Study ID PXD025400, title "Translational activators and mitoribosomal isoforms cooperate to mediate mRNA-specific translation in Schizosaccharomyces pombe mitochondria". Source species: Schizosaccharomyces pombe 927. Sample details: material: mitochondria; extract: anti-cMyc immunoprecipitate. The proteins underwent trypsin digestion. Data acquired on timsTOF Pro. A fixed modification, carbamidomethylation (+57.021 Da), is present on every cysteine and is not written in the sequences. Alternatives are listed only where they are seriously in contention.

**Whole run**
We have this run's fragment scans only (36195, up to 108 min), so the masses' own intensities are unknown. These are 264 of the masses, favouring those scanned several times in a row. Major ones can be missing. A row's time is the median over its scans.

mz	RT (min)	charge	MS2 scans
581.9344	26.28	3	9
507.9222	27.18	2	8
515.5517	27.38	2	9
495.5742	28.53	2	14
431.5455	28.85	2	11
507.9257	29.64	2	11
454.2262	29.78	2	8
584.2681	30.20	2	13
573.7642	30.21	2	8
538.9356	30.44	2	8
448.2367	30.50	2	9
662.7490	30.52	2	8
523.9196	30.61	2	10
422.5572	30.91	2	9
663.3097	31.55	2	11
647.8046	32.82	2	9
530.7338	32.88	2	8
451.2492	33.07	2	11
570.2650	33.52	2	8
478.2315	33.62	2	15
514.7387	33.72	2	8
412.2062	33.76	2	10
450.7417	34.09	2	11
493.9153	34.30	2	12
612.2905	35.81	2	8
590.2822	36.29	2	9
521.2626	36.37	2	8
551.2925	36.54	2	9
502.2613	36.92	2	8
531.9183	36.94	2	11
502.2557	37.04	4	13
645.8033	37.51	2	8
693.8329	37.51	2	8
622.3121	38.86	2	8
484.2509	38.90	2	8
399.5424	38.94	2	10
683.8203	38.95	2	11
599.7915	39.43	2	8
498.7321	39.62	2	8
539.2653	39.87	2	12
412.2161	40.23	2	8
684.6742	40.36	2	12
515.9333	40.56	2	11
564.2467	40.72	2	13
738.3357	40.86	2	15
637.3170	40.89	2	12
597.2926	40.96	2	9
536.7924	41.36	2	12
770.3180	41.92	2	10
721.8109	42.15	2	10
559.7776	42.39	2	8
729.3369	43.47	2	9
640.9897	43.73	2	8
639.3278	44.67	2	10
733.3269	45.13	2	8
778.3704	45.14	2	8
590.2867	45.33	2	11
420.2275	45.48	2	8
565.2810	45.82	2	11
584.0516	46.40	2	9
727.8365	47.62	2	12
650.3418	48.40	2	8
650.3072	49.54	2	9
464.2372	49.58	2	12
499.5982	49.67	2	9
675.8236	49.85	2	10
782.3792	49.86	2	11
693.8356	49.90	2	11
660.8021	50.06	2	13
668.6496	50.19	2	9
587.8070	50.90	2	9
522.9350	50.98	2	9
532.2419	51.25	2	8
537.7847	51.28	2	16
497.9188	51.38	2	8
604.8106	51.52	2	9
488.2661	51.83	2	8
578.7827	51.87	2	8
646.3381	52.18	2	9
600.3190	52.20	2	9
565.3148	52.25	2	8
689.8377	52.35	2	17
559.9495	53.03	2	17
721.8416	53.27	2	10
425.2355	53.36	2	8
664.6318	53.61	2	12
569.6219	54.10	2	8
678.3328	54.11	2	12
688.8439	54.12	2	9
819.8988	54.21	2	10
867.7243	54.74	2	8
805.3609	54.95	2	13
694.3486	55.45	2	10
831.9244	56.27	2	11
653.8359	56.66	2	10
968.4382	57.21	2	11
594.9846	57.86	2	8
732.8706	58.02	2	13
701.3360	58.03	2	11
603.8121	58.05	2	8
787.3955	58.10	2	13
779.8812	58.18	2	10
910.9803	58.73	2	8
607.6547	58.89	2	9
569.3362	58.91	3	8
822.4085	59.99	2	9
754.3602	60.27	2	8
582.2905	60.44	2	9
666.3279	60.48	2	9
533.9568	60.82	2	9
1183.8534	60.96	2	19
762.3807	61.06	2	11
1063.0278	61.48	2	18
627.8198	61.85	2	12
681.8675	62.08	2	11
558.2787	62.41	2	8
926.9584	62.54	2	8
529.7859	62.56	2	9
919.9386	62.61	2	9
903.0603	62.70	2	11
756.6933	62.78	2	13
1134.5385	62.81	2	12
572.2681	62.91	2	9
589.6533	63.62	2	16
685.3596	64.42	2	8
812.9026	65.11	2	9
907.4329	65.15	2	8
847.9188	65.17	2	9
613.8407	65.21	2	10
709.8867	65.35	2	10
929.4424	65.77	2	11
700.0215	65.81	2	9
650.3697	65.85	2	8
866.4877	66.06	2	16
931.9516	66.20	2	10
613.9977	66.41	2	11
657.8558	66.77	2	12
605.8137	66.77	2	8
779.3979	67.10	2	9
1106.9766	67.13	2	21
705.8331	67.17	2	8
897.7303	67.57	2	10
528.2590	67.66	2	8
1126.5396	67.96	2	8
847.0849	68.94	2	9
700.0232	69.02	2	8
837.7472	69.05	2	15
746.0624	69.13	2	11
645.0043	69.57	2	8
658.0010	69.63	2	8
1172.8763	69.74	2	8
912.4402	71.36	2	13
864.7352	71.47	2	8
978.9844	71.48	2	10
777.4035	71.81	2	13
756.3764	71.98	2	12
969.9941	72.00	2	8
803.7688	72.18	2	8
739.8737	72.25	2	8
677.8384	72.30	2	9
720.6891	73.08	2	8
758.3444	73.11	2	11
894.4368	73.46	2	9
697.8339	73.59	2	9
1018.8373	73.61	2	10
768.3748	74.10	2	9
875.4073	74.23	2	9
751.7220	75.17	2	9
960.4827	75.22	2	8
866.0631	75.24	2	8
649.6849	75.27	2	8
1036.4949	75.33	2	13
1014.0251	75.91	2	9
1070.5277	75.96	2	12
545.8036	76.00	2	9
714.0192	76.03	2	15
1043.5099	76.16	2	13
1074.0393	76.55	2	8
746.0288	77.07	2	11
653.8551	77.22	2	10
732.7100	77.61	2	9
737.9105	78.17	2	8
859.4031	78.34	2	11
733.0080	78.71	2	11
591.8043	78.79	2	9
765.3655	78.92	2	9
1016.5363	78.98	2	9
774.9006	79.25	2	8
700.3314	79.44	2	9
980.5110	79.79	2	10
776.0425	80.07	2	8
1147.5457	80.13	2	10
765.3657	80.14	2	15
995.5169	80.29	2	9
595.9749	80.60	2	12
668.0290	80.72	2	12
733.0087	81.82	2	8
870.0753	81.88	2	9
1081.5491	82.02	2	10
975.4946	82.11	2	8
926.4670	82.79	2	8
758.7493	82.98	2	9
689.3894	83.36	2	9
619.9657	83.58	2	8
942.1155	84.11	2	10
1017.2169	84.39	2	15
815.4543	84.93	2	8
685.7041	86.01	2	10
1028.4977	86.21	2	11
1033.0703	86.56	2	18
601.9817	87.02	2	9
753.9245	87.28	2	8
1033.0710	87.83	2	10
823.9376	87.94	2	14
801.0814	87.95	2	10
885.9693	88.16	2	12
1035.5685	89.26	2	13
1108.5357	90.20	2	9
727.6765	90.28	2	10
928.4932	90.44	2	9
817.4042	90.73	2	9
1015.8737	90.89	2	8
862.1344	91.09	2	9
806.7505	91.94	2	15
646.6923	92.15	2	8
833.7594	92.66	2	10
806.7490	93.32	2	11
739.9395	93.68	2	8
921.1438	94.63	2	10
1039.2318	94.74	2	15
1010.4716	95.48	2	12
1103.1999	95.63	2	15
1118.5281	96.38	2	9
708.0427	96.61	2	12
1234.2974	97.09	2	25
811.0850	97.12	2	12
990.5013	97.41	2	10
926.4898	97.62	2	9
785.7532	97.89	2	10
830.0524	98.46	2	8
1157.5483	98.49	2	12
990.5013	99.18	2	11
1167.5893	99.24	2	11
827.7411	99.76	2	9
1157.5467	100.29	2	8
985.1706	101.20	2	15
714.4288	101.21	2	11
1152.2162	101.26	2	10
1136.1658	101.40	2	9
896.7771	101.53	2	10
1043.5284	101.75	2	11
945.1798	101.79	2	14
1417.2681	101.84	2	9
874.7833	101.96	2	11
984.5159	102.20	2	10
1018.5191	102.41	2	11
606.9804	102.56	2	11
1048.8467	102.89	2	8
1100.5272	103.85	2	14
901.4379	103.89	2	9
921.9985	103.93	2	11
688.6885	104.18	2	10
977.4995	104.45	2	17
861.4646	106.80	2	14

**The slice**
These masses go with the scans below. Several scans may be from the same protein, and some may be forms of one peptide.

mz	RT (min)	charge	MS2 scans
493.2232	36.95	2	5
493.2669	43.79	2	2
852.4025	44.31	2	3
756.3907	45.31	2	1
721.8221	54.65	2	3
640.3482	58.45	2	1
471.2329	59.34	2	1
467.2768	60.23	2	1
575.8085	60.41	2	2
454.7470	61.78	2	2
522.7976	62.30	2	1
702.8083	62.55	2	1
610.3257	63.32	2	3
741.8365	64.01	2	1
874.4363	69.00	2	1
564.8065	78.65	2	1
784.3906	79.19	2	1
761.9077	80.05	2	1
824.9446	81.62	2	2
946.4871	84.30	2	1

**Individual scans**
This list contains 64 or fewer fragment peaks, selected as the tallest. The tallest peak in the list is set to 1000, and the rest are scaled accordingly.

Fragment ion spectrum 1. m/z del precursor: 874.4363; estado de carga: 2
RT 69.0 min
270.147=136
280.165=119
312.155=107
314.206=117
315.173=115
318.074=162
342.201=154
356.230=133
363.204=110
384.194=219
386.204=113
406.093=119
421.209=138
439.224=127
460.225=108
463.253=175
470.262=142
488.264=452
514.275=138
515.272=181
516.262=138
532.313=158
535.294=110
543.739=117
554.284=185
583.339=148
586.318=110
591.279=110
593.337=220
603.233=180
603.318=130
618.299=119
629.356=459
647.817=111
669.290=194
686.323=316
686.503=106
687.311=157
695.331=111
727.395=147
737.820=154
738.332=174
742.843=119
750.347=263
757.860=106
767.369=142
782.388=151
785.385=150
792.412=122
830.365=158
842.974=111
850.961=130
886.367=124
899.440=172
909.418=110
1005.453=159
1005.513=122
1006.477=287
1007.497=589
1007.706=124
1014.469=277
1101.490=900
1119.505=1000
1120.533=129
Assigned peaks: b4 = 463.253, b6-H2O = 629.356, y6-NH3 = 669.290, y6 = 686.323, y15++ = 767.369, y7 = 785.385, y9 = 899.440, y10 = 1014.469, y11 = 1101.490
Plausible peptides:
* TLTFAISDGGVPNNEGR [0.90]

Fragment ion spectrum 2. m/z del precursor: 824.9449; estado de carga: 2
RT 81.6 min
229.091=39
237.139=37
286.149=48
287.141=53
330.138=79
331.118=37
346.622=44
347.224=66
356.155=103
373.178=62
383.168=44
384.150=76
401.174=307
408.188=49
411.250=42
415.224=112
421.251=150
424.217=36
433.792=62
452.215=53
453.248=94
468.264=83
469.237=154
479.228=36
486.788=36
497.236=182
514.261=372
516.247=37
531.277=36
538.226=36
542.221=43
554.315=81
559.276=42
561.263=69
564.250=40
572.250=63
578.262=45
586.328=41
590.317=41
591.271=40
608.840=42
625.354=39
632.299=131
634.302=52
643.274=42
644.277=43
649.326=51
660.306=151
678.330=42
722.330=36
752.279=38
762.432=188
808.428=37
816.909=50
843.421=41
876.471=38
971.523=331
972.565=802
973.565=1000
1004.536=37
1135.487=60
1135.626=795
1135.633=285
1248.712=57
Assigned peaks: b4-H2O = 383.168, b4-NH3 = 384.150, b4 = 401.174, y3 = 421.251, int. PLQN = 453.248, y8++ = 486.788, b5-NH3 = 497.236, b5 = 514.261, b6-NH3 = 660.306, y6 = 762.432, y8 = 972.565, y9 = 1135.626, y10 = 1248.712
Plausible peptides:
* ATNNIYPLQNVFVR [0.90]

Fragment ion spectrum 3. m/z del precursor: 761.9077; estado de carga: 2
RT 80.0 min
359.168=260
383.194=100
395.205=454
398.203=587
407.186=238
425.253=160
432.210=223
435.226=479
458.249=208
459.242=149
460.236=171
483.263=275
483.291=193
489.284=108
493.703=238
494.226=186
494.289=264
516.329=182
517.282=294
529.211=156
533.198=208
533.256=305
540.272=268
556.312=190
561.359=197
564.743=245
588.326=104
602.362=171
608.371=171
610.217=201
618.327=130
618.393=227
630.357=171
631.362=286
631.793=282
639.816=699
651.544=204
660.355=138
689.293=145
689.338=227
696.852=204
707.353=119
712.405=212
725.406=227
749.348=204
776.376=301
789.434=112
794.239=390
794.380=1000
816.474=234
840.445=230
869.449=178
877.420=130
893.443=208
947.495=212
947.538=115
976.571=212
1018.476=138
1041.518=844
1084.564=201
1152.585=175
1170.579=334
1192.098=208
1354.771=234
Assigned peaks: b4 = 483.291, a5 = 602.362, b5 = 630.357, y11-H2O++ = 639.816, y6-H2O = 689.338, y12-NH3++ = 696.852, y6 = 707.353, b6-NH3 = 712.405, y7-H2O = 776.376, y7 = 794.380, b7 = 816.474, y8 = 893.443
Plausible peptides:
* LLQQFVSDFQAAR [0.90]

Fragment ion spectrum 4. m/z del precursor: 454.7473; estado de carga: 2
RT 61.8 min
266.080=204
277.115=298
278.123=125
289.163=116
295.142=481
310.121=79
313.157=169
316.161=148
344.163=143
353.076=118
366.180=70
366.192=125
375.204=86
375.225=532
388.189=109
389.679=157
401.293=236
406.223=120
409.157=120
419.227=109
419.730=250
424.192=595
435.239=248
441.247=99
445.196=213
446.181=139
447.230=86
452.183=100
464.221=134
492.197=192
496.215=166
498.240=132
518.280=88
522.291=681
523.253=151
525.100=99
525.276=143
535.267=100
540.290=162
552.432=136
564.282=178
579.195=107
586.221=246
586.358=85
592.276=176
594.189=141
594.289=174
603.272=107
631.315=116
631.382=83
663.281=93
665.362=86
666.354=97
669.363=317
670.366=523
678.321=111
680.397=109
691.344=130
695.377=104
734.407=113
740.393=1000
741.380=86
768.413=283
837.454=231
Assigned peaks: int. AFF = 366.180, y3 = 375.225, y7++ = 419.227, y4 = 522.291, int. FFEV = 523.253, int. PAFFE = 592.276, y5 = 669.363, int. PAFFEV = 691.344, y6 = 740.393, y7 = 837.454
Plausible peptides:
* APAFFEVK [0.99]

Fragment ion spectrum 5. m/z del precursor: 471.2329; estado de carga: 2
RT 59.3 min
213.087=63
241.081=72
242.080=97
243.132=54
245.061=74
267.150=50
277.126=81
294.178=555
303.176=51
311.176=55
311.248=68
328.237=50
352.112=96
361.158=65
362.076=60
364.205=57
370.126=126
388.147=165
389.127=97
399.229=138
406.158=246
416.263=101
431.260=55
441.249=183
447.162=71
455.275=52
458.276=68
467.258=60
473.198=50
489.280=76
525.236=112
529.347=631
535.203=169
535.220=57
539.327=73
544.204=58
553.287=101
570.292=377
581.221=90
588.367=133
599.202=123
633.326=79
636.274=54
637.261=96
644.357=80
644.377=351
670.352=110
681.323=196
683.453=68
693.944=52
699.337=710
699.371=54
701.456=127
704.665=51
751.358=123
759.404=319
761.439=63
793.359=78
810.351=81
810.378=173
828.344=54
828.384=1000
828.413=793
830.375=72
Assigned peaks: b2 = 243.132, y2 = 294.178, int. EEF-H2O = 388.147, int. EEF = 406.158, y3 = 441.249, int. EEEF = 535.203, y4 = 570.292, y5-H2O = 681.323, y5 = 699.337, y6-H2O = 810.378, y6 = 828.384
Plausible peptides:
* LEEEFFK [0.99]

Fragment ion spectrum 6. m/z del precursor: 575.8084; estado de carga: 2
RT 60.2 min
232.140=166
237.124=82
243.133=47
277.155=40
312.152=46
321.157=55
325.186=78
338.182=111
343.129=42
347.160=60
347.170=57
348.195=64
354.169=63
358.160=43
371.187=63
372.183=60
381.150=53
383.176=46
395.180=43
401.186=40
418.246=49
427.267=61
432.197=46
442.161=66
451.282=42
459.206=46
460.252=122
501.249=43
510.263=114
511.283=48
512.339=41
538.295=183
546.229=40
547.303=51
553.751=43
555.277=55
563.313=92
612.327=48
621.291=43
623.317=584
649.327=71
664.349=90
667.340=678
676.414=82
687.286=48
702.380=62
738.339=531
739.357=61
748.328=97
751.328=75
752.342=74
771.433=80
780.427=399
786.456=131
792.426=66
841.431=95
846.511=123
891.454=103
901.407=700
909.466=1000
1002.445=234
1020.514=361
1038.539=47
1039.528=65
Assigned peaks: y2-NH3 = 321.157, y2 = 338.182, b3-NH3 = 354.169, b3 = 371.187, int. EIES = 459.206, y8-H2O++ = 510.263, y4 = 538.295, y5-H2O = 649.327, y5 = 667.340, y6 = 780.427, y7-H2O = 891.454, y7 = 909.466, y8-NH3 = 1020.514
Plausible peptides:
* LQEIESLYR [0.99]
Likely also present: FTYDYIDGR, charge 2, m/z 575.26; its peaks: y2 = 232.140, y4 = 460.252, y5 = 623.317, y6 = 738.339, y7 = 901.407, y8 = 1002.445

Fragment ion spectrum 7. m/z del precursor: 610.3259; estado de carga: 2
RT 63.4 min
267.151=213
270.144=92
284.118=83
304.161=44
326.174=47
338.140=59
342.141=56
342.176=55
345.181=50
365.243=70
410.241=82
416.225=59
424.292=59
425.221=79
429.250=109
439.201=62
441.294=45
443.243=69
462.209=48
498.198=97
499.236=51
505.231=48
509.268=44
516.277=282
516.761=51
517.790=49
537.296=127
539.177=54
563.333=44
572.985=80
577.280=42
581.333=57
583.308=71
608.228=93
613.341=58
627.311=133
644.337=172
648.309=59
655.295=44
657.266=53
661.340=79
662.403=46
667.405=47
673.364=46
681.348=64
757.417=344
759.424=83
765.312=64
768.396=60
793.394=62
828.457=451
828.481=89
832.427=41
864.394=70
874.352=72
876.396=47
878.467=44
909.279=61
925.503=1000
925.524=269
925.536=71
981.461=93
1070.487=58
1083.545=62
Assigned peaks: a2 = 267.151, y3-NH3 = 345.181, int. PALQ = 410.241, int. FPAL = 429.250, y5 = 516.277, y6-NH3 = 627.311, y6 = 644.337, y7 = 757.417, y8 = 828.457, y9 = 925.503
Plausible peptides:
* FFPALQGPQSK [0.99]

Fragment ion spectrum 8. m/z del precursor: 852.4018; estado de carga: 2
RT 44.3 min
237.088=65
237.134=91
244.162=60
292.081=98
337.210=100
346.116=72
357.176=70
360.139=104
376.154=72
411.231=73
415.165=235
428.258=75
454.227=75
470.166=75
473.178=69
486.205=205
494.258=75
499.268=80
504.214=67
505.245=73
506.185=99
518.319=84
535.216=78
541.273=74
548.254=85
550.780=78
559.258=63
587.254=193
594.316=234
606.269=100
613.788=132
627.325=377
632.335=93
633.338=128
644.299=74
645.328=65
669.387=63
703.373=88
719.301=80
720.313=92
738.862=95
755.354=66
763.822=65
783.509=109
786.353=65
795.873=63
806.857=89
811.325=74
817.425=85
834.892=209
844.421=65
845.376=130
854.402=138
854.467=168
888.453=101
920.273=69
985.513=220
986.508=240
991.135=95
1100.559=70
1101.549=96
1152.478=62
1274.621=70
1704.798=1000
Assigned peaks: b2 = 237.134, y2 = 244.162, y4-NH3 = 411.231, y4 = 428.258, b4 = 499.268, b5 = 627.325, b7 = 888.453
Plausible peptides:
* VHVYQFNNCNPSPK [0.90]

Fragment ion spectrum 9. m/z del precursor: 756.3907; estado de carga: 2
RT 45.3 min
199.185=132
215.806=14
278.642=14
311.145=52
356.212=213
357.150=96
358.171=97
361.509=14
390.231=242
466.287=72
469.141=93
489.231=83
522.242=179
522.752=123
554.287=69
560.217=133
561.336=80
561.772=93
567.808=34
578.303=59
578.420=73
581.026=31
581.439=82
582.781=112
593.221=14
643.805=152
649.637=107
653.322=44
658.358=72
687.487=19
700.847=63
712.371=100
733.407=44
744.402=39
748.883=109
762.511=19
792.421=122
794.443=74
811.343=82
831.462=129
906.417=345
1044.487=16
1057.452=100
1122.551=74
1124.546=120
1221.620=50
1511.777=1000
Assigned peaks: b3 = 356.212, y4 = 390.231, y10++ = 522.242, b10++ = 561.772, b7 = 792.421, y9 = 906.417, b10 = 1122.551, b11 = 1221.620
Plausible peptides:
* LLELHGESQDVGSK [0.90]

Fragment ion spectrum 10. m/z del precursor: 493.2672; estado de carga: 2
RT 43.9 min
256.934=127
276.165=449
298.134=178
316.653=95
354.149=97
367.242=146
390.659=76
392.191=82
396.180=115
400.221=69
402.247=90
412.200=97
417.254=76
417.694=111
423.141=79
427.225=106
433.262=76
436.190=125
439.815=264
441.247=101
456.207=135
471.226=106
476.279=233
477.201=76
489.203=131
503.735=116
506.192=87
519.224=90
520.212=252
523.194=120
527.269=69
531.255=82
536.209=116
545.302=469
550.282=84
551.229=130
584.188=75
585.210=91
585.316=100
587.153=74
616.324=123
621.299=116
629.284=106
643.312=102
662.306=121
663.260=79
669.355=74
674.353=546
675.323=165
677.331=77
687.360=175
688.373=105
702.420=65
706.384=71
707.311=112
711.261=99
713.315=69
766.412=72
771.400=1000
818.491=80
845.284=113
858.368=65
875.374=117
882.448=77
Assigned peaks: y3-NH3 = 400.221, int. TPEQ = 456.207, y4 = 545.302, y5 = 674.353, y6 = 771.400
Plausible peptides:
* ITPEQLER [0.90]

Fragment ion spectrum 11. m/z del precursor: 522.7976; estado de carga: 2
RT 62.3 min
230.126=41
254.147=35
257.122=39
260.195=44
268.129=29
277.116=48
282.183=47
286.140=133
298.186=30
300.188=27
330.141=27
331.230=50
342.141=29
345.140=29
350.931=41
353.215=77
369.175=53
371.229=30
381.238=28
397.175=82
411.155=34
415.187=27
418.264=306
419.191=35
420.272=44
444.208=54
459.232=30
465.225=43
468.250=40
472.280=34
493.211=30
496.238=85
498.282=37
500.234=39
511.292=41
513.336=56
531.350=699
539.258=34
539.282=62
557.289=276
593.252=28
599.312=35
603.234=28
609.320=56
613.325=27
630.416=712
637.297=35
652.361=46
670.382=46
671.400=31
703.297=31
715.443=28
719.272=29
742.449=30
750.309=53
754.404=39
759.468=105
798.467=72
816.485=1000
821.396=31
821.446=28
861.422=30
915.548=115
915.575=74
Assigned peaks: y2 = 260.195, b3-H2O = 268.129, b3 = 286.140, y3 = 331.230, y7-H2O++ = 371.229, b4-H2O = 397.175, b4 = 415.187, y4 = 418.264, b5-H2O = 496.238, y5-H2O = 513.336, y5 = 531.350, b6-H2O = 609.320, y6 = 630.416, y7 = 759.468, y8-H2O = 798.467, y8 = 816.485, y9 = 915.548
Plausible peptides:
* EVGEVLSAIK [0.99]

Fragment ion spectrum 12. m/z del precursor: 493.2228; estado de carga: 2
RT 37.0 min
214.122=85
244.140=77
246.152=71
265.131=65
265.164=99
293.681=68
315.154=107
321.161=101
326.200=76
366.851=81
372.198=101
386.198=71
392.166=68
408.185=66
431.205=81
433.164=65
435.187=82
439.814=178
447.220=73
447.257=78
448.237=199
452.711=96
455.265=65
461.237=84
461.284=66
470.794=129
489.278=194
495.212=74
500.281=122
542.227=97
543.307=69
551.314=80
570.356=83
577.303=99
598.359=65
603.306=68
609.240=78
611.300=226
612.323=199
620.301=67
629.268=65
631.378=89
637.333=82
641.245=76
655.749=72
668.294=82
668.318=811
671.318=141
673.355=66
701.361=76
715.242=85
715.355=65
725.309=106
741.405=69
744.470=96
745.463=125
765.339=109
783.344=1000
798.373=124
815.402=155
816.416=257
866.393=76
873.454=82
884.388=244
Assigned peaks: y3-NH3 = 431.205, y3 = 448.237, y4 = 611.300, y5 = 668.318, y6-H2O = 765.339, y6 = 783.344, y7-H2O = 866.393, y7 = 884.388
Plausible peptides:
* TTDGYLCR [0.99]

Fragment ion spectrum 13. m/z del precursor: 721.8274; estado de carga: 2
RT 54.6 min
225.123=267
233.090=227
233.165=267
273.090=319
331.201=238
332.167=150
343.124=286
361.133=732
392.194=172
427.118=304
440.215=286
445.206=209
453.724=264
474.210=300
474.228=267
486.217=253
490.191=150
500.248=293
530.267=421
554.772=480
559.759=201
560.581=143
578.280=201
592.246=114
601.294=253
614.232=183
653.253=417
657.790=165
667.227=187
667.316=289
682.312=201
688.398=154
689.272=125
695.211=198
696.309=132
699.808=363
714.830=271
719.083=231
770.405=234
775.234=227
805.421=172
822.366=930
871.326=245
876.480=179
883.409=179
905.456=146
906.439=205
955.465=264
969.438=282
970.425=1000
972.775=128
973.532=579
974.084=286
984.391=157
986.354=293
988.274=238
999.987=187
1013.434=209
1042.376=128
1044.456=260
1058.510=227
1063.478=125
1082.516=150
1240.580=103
Assigned peaks: b4-H2O = 343.124, b4 = 361.133, b5 = 474.228, y7 = 822.366, y8 = 969.438, b9 = 984.391, y9 = 1082.516, y11 = 1240.580
Plausible peptides:
* DSSAIFM[Oxidation]TDTPNK [0.90]

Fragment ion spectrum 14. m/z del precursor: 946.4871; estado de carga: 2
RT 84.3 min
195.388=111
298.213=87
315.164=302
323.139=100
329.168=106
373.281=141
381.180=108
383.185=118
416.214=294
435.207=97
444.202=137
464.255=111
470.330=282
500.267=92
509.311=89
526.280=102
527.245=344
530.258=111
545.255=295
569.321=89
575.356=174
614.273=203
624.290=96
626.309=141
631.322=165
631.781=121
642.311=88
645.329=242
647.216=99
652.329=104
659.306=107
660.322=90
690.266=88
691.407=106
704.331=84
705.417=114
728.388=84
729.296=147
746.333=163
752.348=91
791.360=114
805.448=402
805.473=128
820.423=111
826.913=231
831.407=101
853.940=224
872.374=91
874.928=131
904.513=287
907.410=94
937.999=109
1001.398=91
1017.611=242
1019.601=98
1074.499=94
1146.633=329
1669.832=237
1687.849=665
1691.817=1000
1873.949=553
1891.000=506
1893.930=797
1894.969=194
Assigned peaks: int. ALL = 298.213, b3 = 315.164, y3 = 373.281, b4 = 416.214, y9++ = 509.311, b5-H2O = 527.245, b5 = 545.255, y5 = 575.356, b6 = 659.306, b7-NH3 = 729.296, b7 = 746.333, y7 = 805.448, y8 = 904.513, y9 = 1017.611, y10 = 1146.633, y15-H2O = 1687.849
Plausible peptides:
* SVQTENSELVTEMALLK [0.99]

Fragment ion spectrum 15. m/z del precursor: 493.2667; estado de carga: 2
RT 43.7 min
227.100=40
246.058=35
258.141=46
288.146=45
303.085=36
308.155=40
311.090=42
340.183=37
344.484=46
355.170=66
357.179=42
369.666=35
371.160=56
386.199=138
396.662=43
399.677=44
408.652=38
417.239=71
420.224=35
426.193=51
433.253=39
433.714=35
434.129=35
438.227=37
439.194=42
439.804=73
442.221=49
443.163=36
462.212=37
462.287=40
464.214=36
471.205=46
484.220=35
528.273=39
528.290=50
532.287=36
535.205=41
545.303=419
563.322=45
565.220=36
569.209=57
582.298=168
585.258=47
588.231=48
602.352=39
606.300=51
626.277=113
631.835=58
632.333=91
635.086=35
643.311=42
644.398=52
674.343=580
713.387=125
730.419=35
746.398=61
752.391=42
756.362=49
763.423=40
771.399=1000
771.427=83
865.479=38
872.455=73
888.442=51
Same precursor as scan 10 and at about the same time. Shared peaks include scan 10's y4, y5 and y6.
Assigned peaks: int. PE = 227.100, y6++ = 386.199, y3 = 417.239, y4-NH3 = 528.273, y4 = 545.303, y5 = 674.343, y6 = 771.399, y7 = 872.455
Plausible peptides:
* ITPEQLER [0.99]

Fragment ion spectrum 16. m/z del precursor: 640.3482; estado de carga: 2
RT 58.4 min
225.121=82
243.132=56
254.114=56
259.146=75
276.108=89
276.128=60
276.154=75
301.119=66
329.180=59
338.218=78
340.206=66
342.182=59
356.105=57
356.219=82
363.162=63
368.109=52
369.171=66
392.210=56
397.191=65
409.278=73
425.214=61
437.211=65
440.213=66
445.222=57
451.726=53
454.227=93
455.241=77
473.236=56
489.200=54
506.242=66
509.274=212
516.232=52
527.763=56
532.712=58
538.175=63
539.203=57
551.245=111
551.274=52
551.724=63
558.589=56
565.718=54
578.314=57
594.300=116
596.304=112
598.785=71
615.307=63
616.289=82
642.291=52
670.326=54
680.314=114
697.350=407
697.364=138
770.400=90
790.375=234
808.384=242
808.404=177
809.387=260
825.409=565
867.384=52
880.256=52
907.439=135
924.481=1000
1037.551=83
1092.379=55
Assigned peaks: b2-H2O = 225.121, b2 = 243.132, int. VQT = 329.180, b3 = 356.219, y8-NH3++ = 454.227, y4 = 509.274, y5 = 596.304, y6-NH3 = 680.314, y6 = 697.350, y7-NH3 = 808.384, y7 = 825.409, y8-NH3 = 907.439, y8 = 924.481, y9 = 1037.551
Plausible peptides:
* ELIVQTSSFQK [0.99]

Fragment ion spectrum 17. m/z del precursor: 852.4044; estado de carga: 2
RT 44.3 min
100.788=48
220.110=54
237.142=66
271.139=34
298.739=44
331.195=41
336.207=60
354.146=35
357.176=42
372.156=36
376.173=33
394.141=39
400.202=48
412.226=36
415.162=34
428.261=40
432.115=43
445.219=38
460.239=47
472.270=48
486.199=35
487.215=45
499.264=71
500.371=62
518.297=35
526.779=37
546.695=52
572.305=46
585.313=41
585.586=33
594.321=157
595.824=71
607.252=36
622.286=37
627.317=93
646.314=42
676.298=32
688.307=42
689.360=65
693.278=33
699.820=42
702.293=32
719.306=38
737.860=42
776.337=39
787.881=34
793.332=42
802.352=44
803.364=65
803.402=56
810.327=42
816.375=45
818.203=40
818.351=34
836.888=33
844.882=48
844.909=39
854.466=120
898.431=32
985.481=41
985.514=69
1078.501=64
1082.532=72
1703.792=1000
Assigned peaks: y3 = 331.195, b3 = 336.207, b4 = 499.264, b5 = 627.317, y11-NH3++ = 676.298, y7 = 816.375, p = 1703.792
Plausible peptides:
* VHVYQFNNCNPSPK [0.90]

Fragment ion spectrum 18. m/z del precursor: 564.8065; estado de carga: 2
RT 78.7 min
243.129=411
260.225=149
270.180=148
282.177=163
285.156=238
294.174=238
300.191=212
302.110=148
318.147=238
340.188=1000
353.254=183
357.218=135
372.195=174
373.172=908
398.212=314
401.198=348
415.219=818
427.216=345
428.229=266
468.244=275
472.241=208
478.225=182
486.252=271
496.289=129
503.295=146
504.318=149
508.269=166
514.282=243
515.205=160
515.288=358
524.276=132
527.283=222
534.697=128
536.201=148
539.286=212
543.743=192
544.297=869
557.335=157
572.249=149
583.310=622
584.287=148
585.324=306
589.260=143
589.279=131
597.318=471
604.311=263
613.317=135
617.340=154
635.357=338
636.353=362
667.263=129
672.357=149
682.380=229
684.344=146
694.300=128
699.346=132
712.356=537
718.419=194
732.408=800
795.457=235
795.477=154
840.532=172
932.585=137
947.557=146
Assigned peaks: b3-H2O = 282.177, b3 = 300.191, int. PLE = 340.188, int. SDVA = 373.172, b4 = 415.219, int. PLES = 427.216, b5 = 514.282, y5 = 544.297, b6 = 585.324, y6-H2O = 597.318, b7 = 682.380, b8 = 795.457
Plausible peptides:
* VISDVAPLESV [0.99]

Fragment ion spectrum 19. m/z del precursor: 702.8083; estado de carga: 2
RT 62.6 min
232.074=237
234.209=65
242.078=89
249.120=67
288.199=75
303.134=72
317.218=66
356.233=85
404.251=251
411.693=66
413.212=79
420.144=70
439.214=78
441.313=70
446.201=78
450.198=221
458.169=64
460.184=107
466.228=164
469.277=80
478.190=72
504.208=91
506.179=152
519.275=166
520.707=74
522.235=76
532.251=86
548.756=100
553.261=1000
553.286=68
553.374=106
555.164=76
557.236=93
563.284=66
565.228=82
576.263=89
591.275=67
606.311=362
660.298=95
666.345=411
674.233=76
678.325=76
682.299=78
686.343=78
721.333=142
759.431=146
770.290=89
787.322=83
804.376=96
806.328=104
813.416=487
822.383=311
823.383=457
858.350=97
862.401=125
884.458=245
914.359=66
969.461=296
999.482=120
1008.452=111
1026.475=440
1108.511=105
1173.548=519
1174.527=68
Assigned peaks: b2 = 232.074, y3 = 317.218, y4 = 404.251, y8++ = 411.693, y5 = 519.275, b5-H2O = 565.228, y6 = 606.311, y7 = 721.333, y8-H2O = 804.376, y8 = 822.383, y9 = 969.461, y10-H2O = 1008.452, y10 = 1026.475, y11 = 1173.548
Plausible peptides:
* ACFGFTDSDSIGK [0.99]

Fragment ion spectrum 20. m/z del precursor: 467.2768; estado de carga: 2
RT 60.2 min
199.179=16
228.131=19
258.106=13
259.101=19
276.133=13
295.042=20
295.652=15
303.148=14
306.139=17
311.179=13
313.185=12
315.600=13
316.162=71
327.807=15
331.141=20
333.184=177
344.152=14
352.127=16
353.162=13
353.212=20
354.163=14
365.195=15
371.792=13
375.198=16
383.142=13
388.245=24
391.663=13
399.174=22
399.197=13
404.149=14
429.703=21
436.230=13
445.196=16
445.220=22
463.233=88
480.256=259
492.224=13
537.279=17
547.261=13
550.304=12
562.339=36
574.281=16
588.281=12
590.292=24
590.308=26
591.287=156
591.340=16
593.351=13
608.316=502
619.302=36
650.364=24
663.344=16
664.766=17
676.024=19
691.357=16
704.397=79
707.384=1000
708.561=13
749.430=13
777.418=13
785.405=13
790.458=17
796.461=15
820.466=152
Assigned peaks: a2 = 199.179, int. QF = 276.133, y5-H2O++ = 295.652, y3-NH3 = 316.162, y3 = 333.184, y4-NH3 = 463.233, y4 = 480.256, y5-H2O = 590.308, y5-NH3 = 591.287, y5 = 608.316, y6 = 707.384, y7 = 820.466
Plausible peptides:
* LIVQFGTR [0.99]

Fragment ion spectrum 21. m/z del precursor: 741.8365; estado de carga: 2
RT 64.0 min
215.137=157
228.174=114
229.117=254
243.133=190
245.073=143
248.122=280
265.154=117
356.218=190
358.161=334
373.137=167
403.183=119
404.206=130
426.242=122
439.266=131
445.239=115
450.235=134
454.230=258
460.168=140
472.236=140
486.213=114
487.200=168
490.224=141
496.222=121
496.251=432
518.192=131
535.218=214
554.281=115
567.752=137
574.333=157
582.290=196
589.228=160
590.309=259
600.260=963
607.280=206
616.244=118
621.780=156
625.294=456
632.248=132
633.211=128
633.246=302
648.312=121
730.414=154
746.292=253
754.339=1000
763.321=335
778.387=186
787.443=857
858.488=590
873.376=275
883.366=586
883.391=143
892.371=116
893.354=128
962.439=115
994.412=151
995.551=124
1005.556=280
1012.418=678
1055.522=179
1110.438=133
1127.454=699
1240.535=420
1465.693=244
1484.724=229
Assigned peaks: a2 = 215.137, b2 = 243.133, b3 = 356.218, int. LDE = 358.161, int. LDEE = 487.200, y4 = 496.251, y5-H2O = 607.280, y5 = 625.294, y6 = 754.339, y8-H2O = 994.412, y8 = 1012.418, y9 = 1127.454, y10 = 1240.535
Plausible peptides:
* ELLDEEEESFSR [0.99]

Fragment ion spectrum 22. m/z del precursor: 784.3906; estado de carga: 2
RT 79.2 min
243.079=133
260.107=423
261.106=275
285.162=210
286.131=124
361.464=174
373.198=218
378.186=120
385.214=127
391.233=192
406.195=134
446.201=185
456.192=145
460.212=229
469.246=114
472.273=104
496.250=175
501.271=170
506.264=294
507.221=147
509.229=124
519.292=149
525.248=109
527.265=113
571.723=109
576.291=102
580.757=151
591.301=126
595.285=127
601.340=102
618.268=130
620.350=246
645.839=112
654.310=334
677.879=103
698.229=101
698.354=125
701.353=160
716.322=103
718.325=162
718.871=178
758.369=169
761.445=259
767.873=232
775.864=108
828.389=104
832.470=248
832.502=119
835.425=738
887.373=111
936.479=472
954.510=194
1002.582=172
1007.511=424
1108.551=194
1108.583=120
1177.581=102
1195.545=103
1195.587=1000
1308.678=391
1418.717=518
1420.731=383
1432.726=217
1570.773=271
Assigned peaks: b2-NH3 = 243.079, b2 = 260.107, y3 = 391.233, y4 = 506.264, y5-H2O = 601.340, y12-H2O++ = 645.839, b7-NH3 = 716.322, y13++ = 718.871, y7 = 835.425, y8 = 936.479, y9 = 1007.511, y10 = 1108.551, y11-H2O = 1177.581, y11 = 1195.587, y12 = 1308.678, y13-H2O = 1418.717
Plausible peptides:
* MQLSTATSELDMLK [0.99]

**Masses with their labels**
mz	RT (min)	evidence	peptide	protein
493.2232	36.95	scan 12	TTDGYLCR	rps101 (or a close relative)
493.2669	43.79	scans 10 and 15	ITPEQLER	wrs1
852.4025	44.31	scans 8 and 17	VHVYQFNNCNPSPK	gdp1
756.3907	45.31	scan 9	LLELHGESQDVGSK	rps101
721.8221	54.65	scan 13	DSSAIFM[Oxidation]TDTPNK	wrs1
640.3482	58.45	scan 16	ELIVQTSSFQK	tea1
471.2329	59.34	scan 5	LEEEFFK	gdp1
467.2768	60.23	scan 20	LIVQFGTR	wrs1
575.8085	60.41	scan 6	LQEIESLYR	tea1
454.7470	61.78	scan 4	APAFFEVK	rps101 (or a close relative)
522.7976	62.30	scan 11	EVGEVLSAIK	tea1
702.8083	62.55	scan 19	ACFGFTDSDSIGK	wrs1
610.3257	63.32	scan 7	FFPALQGPQSK	wrs1
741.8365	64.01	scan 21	ELLDEEEESFSR	ala1
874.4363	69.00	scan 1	TLTFAISDGGVPNNEGR	ala1
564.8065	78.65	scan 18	VISDVAPLESV	rps101
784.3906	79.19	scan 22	MQLSTATSELDMLK	tea1
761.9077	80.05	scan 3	LLQQFVSDFQAAR	wrs1
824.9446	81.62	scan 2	ATNNIYPLQNVFVR	rps101
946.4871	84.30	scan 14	SVQTENSELVTEMALLK	tea1

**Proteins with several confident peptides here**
- Scans 1 and 21: 2 peptides of Alanine--tRNA ligase (ala1, O13914). These scans cover residues 309-325 and 379-390 of its 959 residues.
- Scans 2, 4, 9, 12 and 18: 5 peptides of Small ribosomal subunit protein eS1A (rps101, Q09781). These scans cover residues 34-41, 129-136, 200-213 and 228-252 of its 252 residues. 2 of the peptides could also come from a close relative.
- Scans 3, 7, 10, 13, 15, 19 and 20: 6 peptides of Tryptophan--tRNA ligase, cytoplasmic (wrs1, Q09692). These scans cover residues 30-37, 39-46, 191-203, 265-275, 281-293 and 363-375 of its 395 residues.
- Scans 5, 8 and 17: 2 peptides of Guanosine-diphosphatase (gdp1, Q9UT35). These scans cover residues 147-167 of its 556 residues.
- Scans 6, 11, 14, 16 and 22: 5 peptides of Tip elongation aberrant protein 1 (tea1, P87061). These scans cover residues 712-722, 738-746, 810-826, 965-978 and 1076-1085 of its 1147 residues.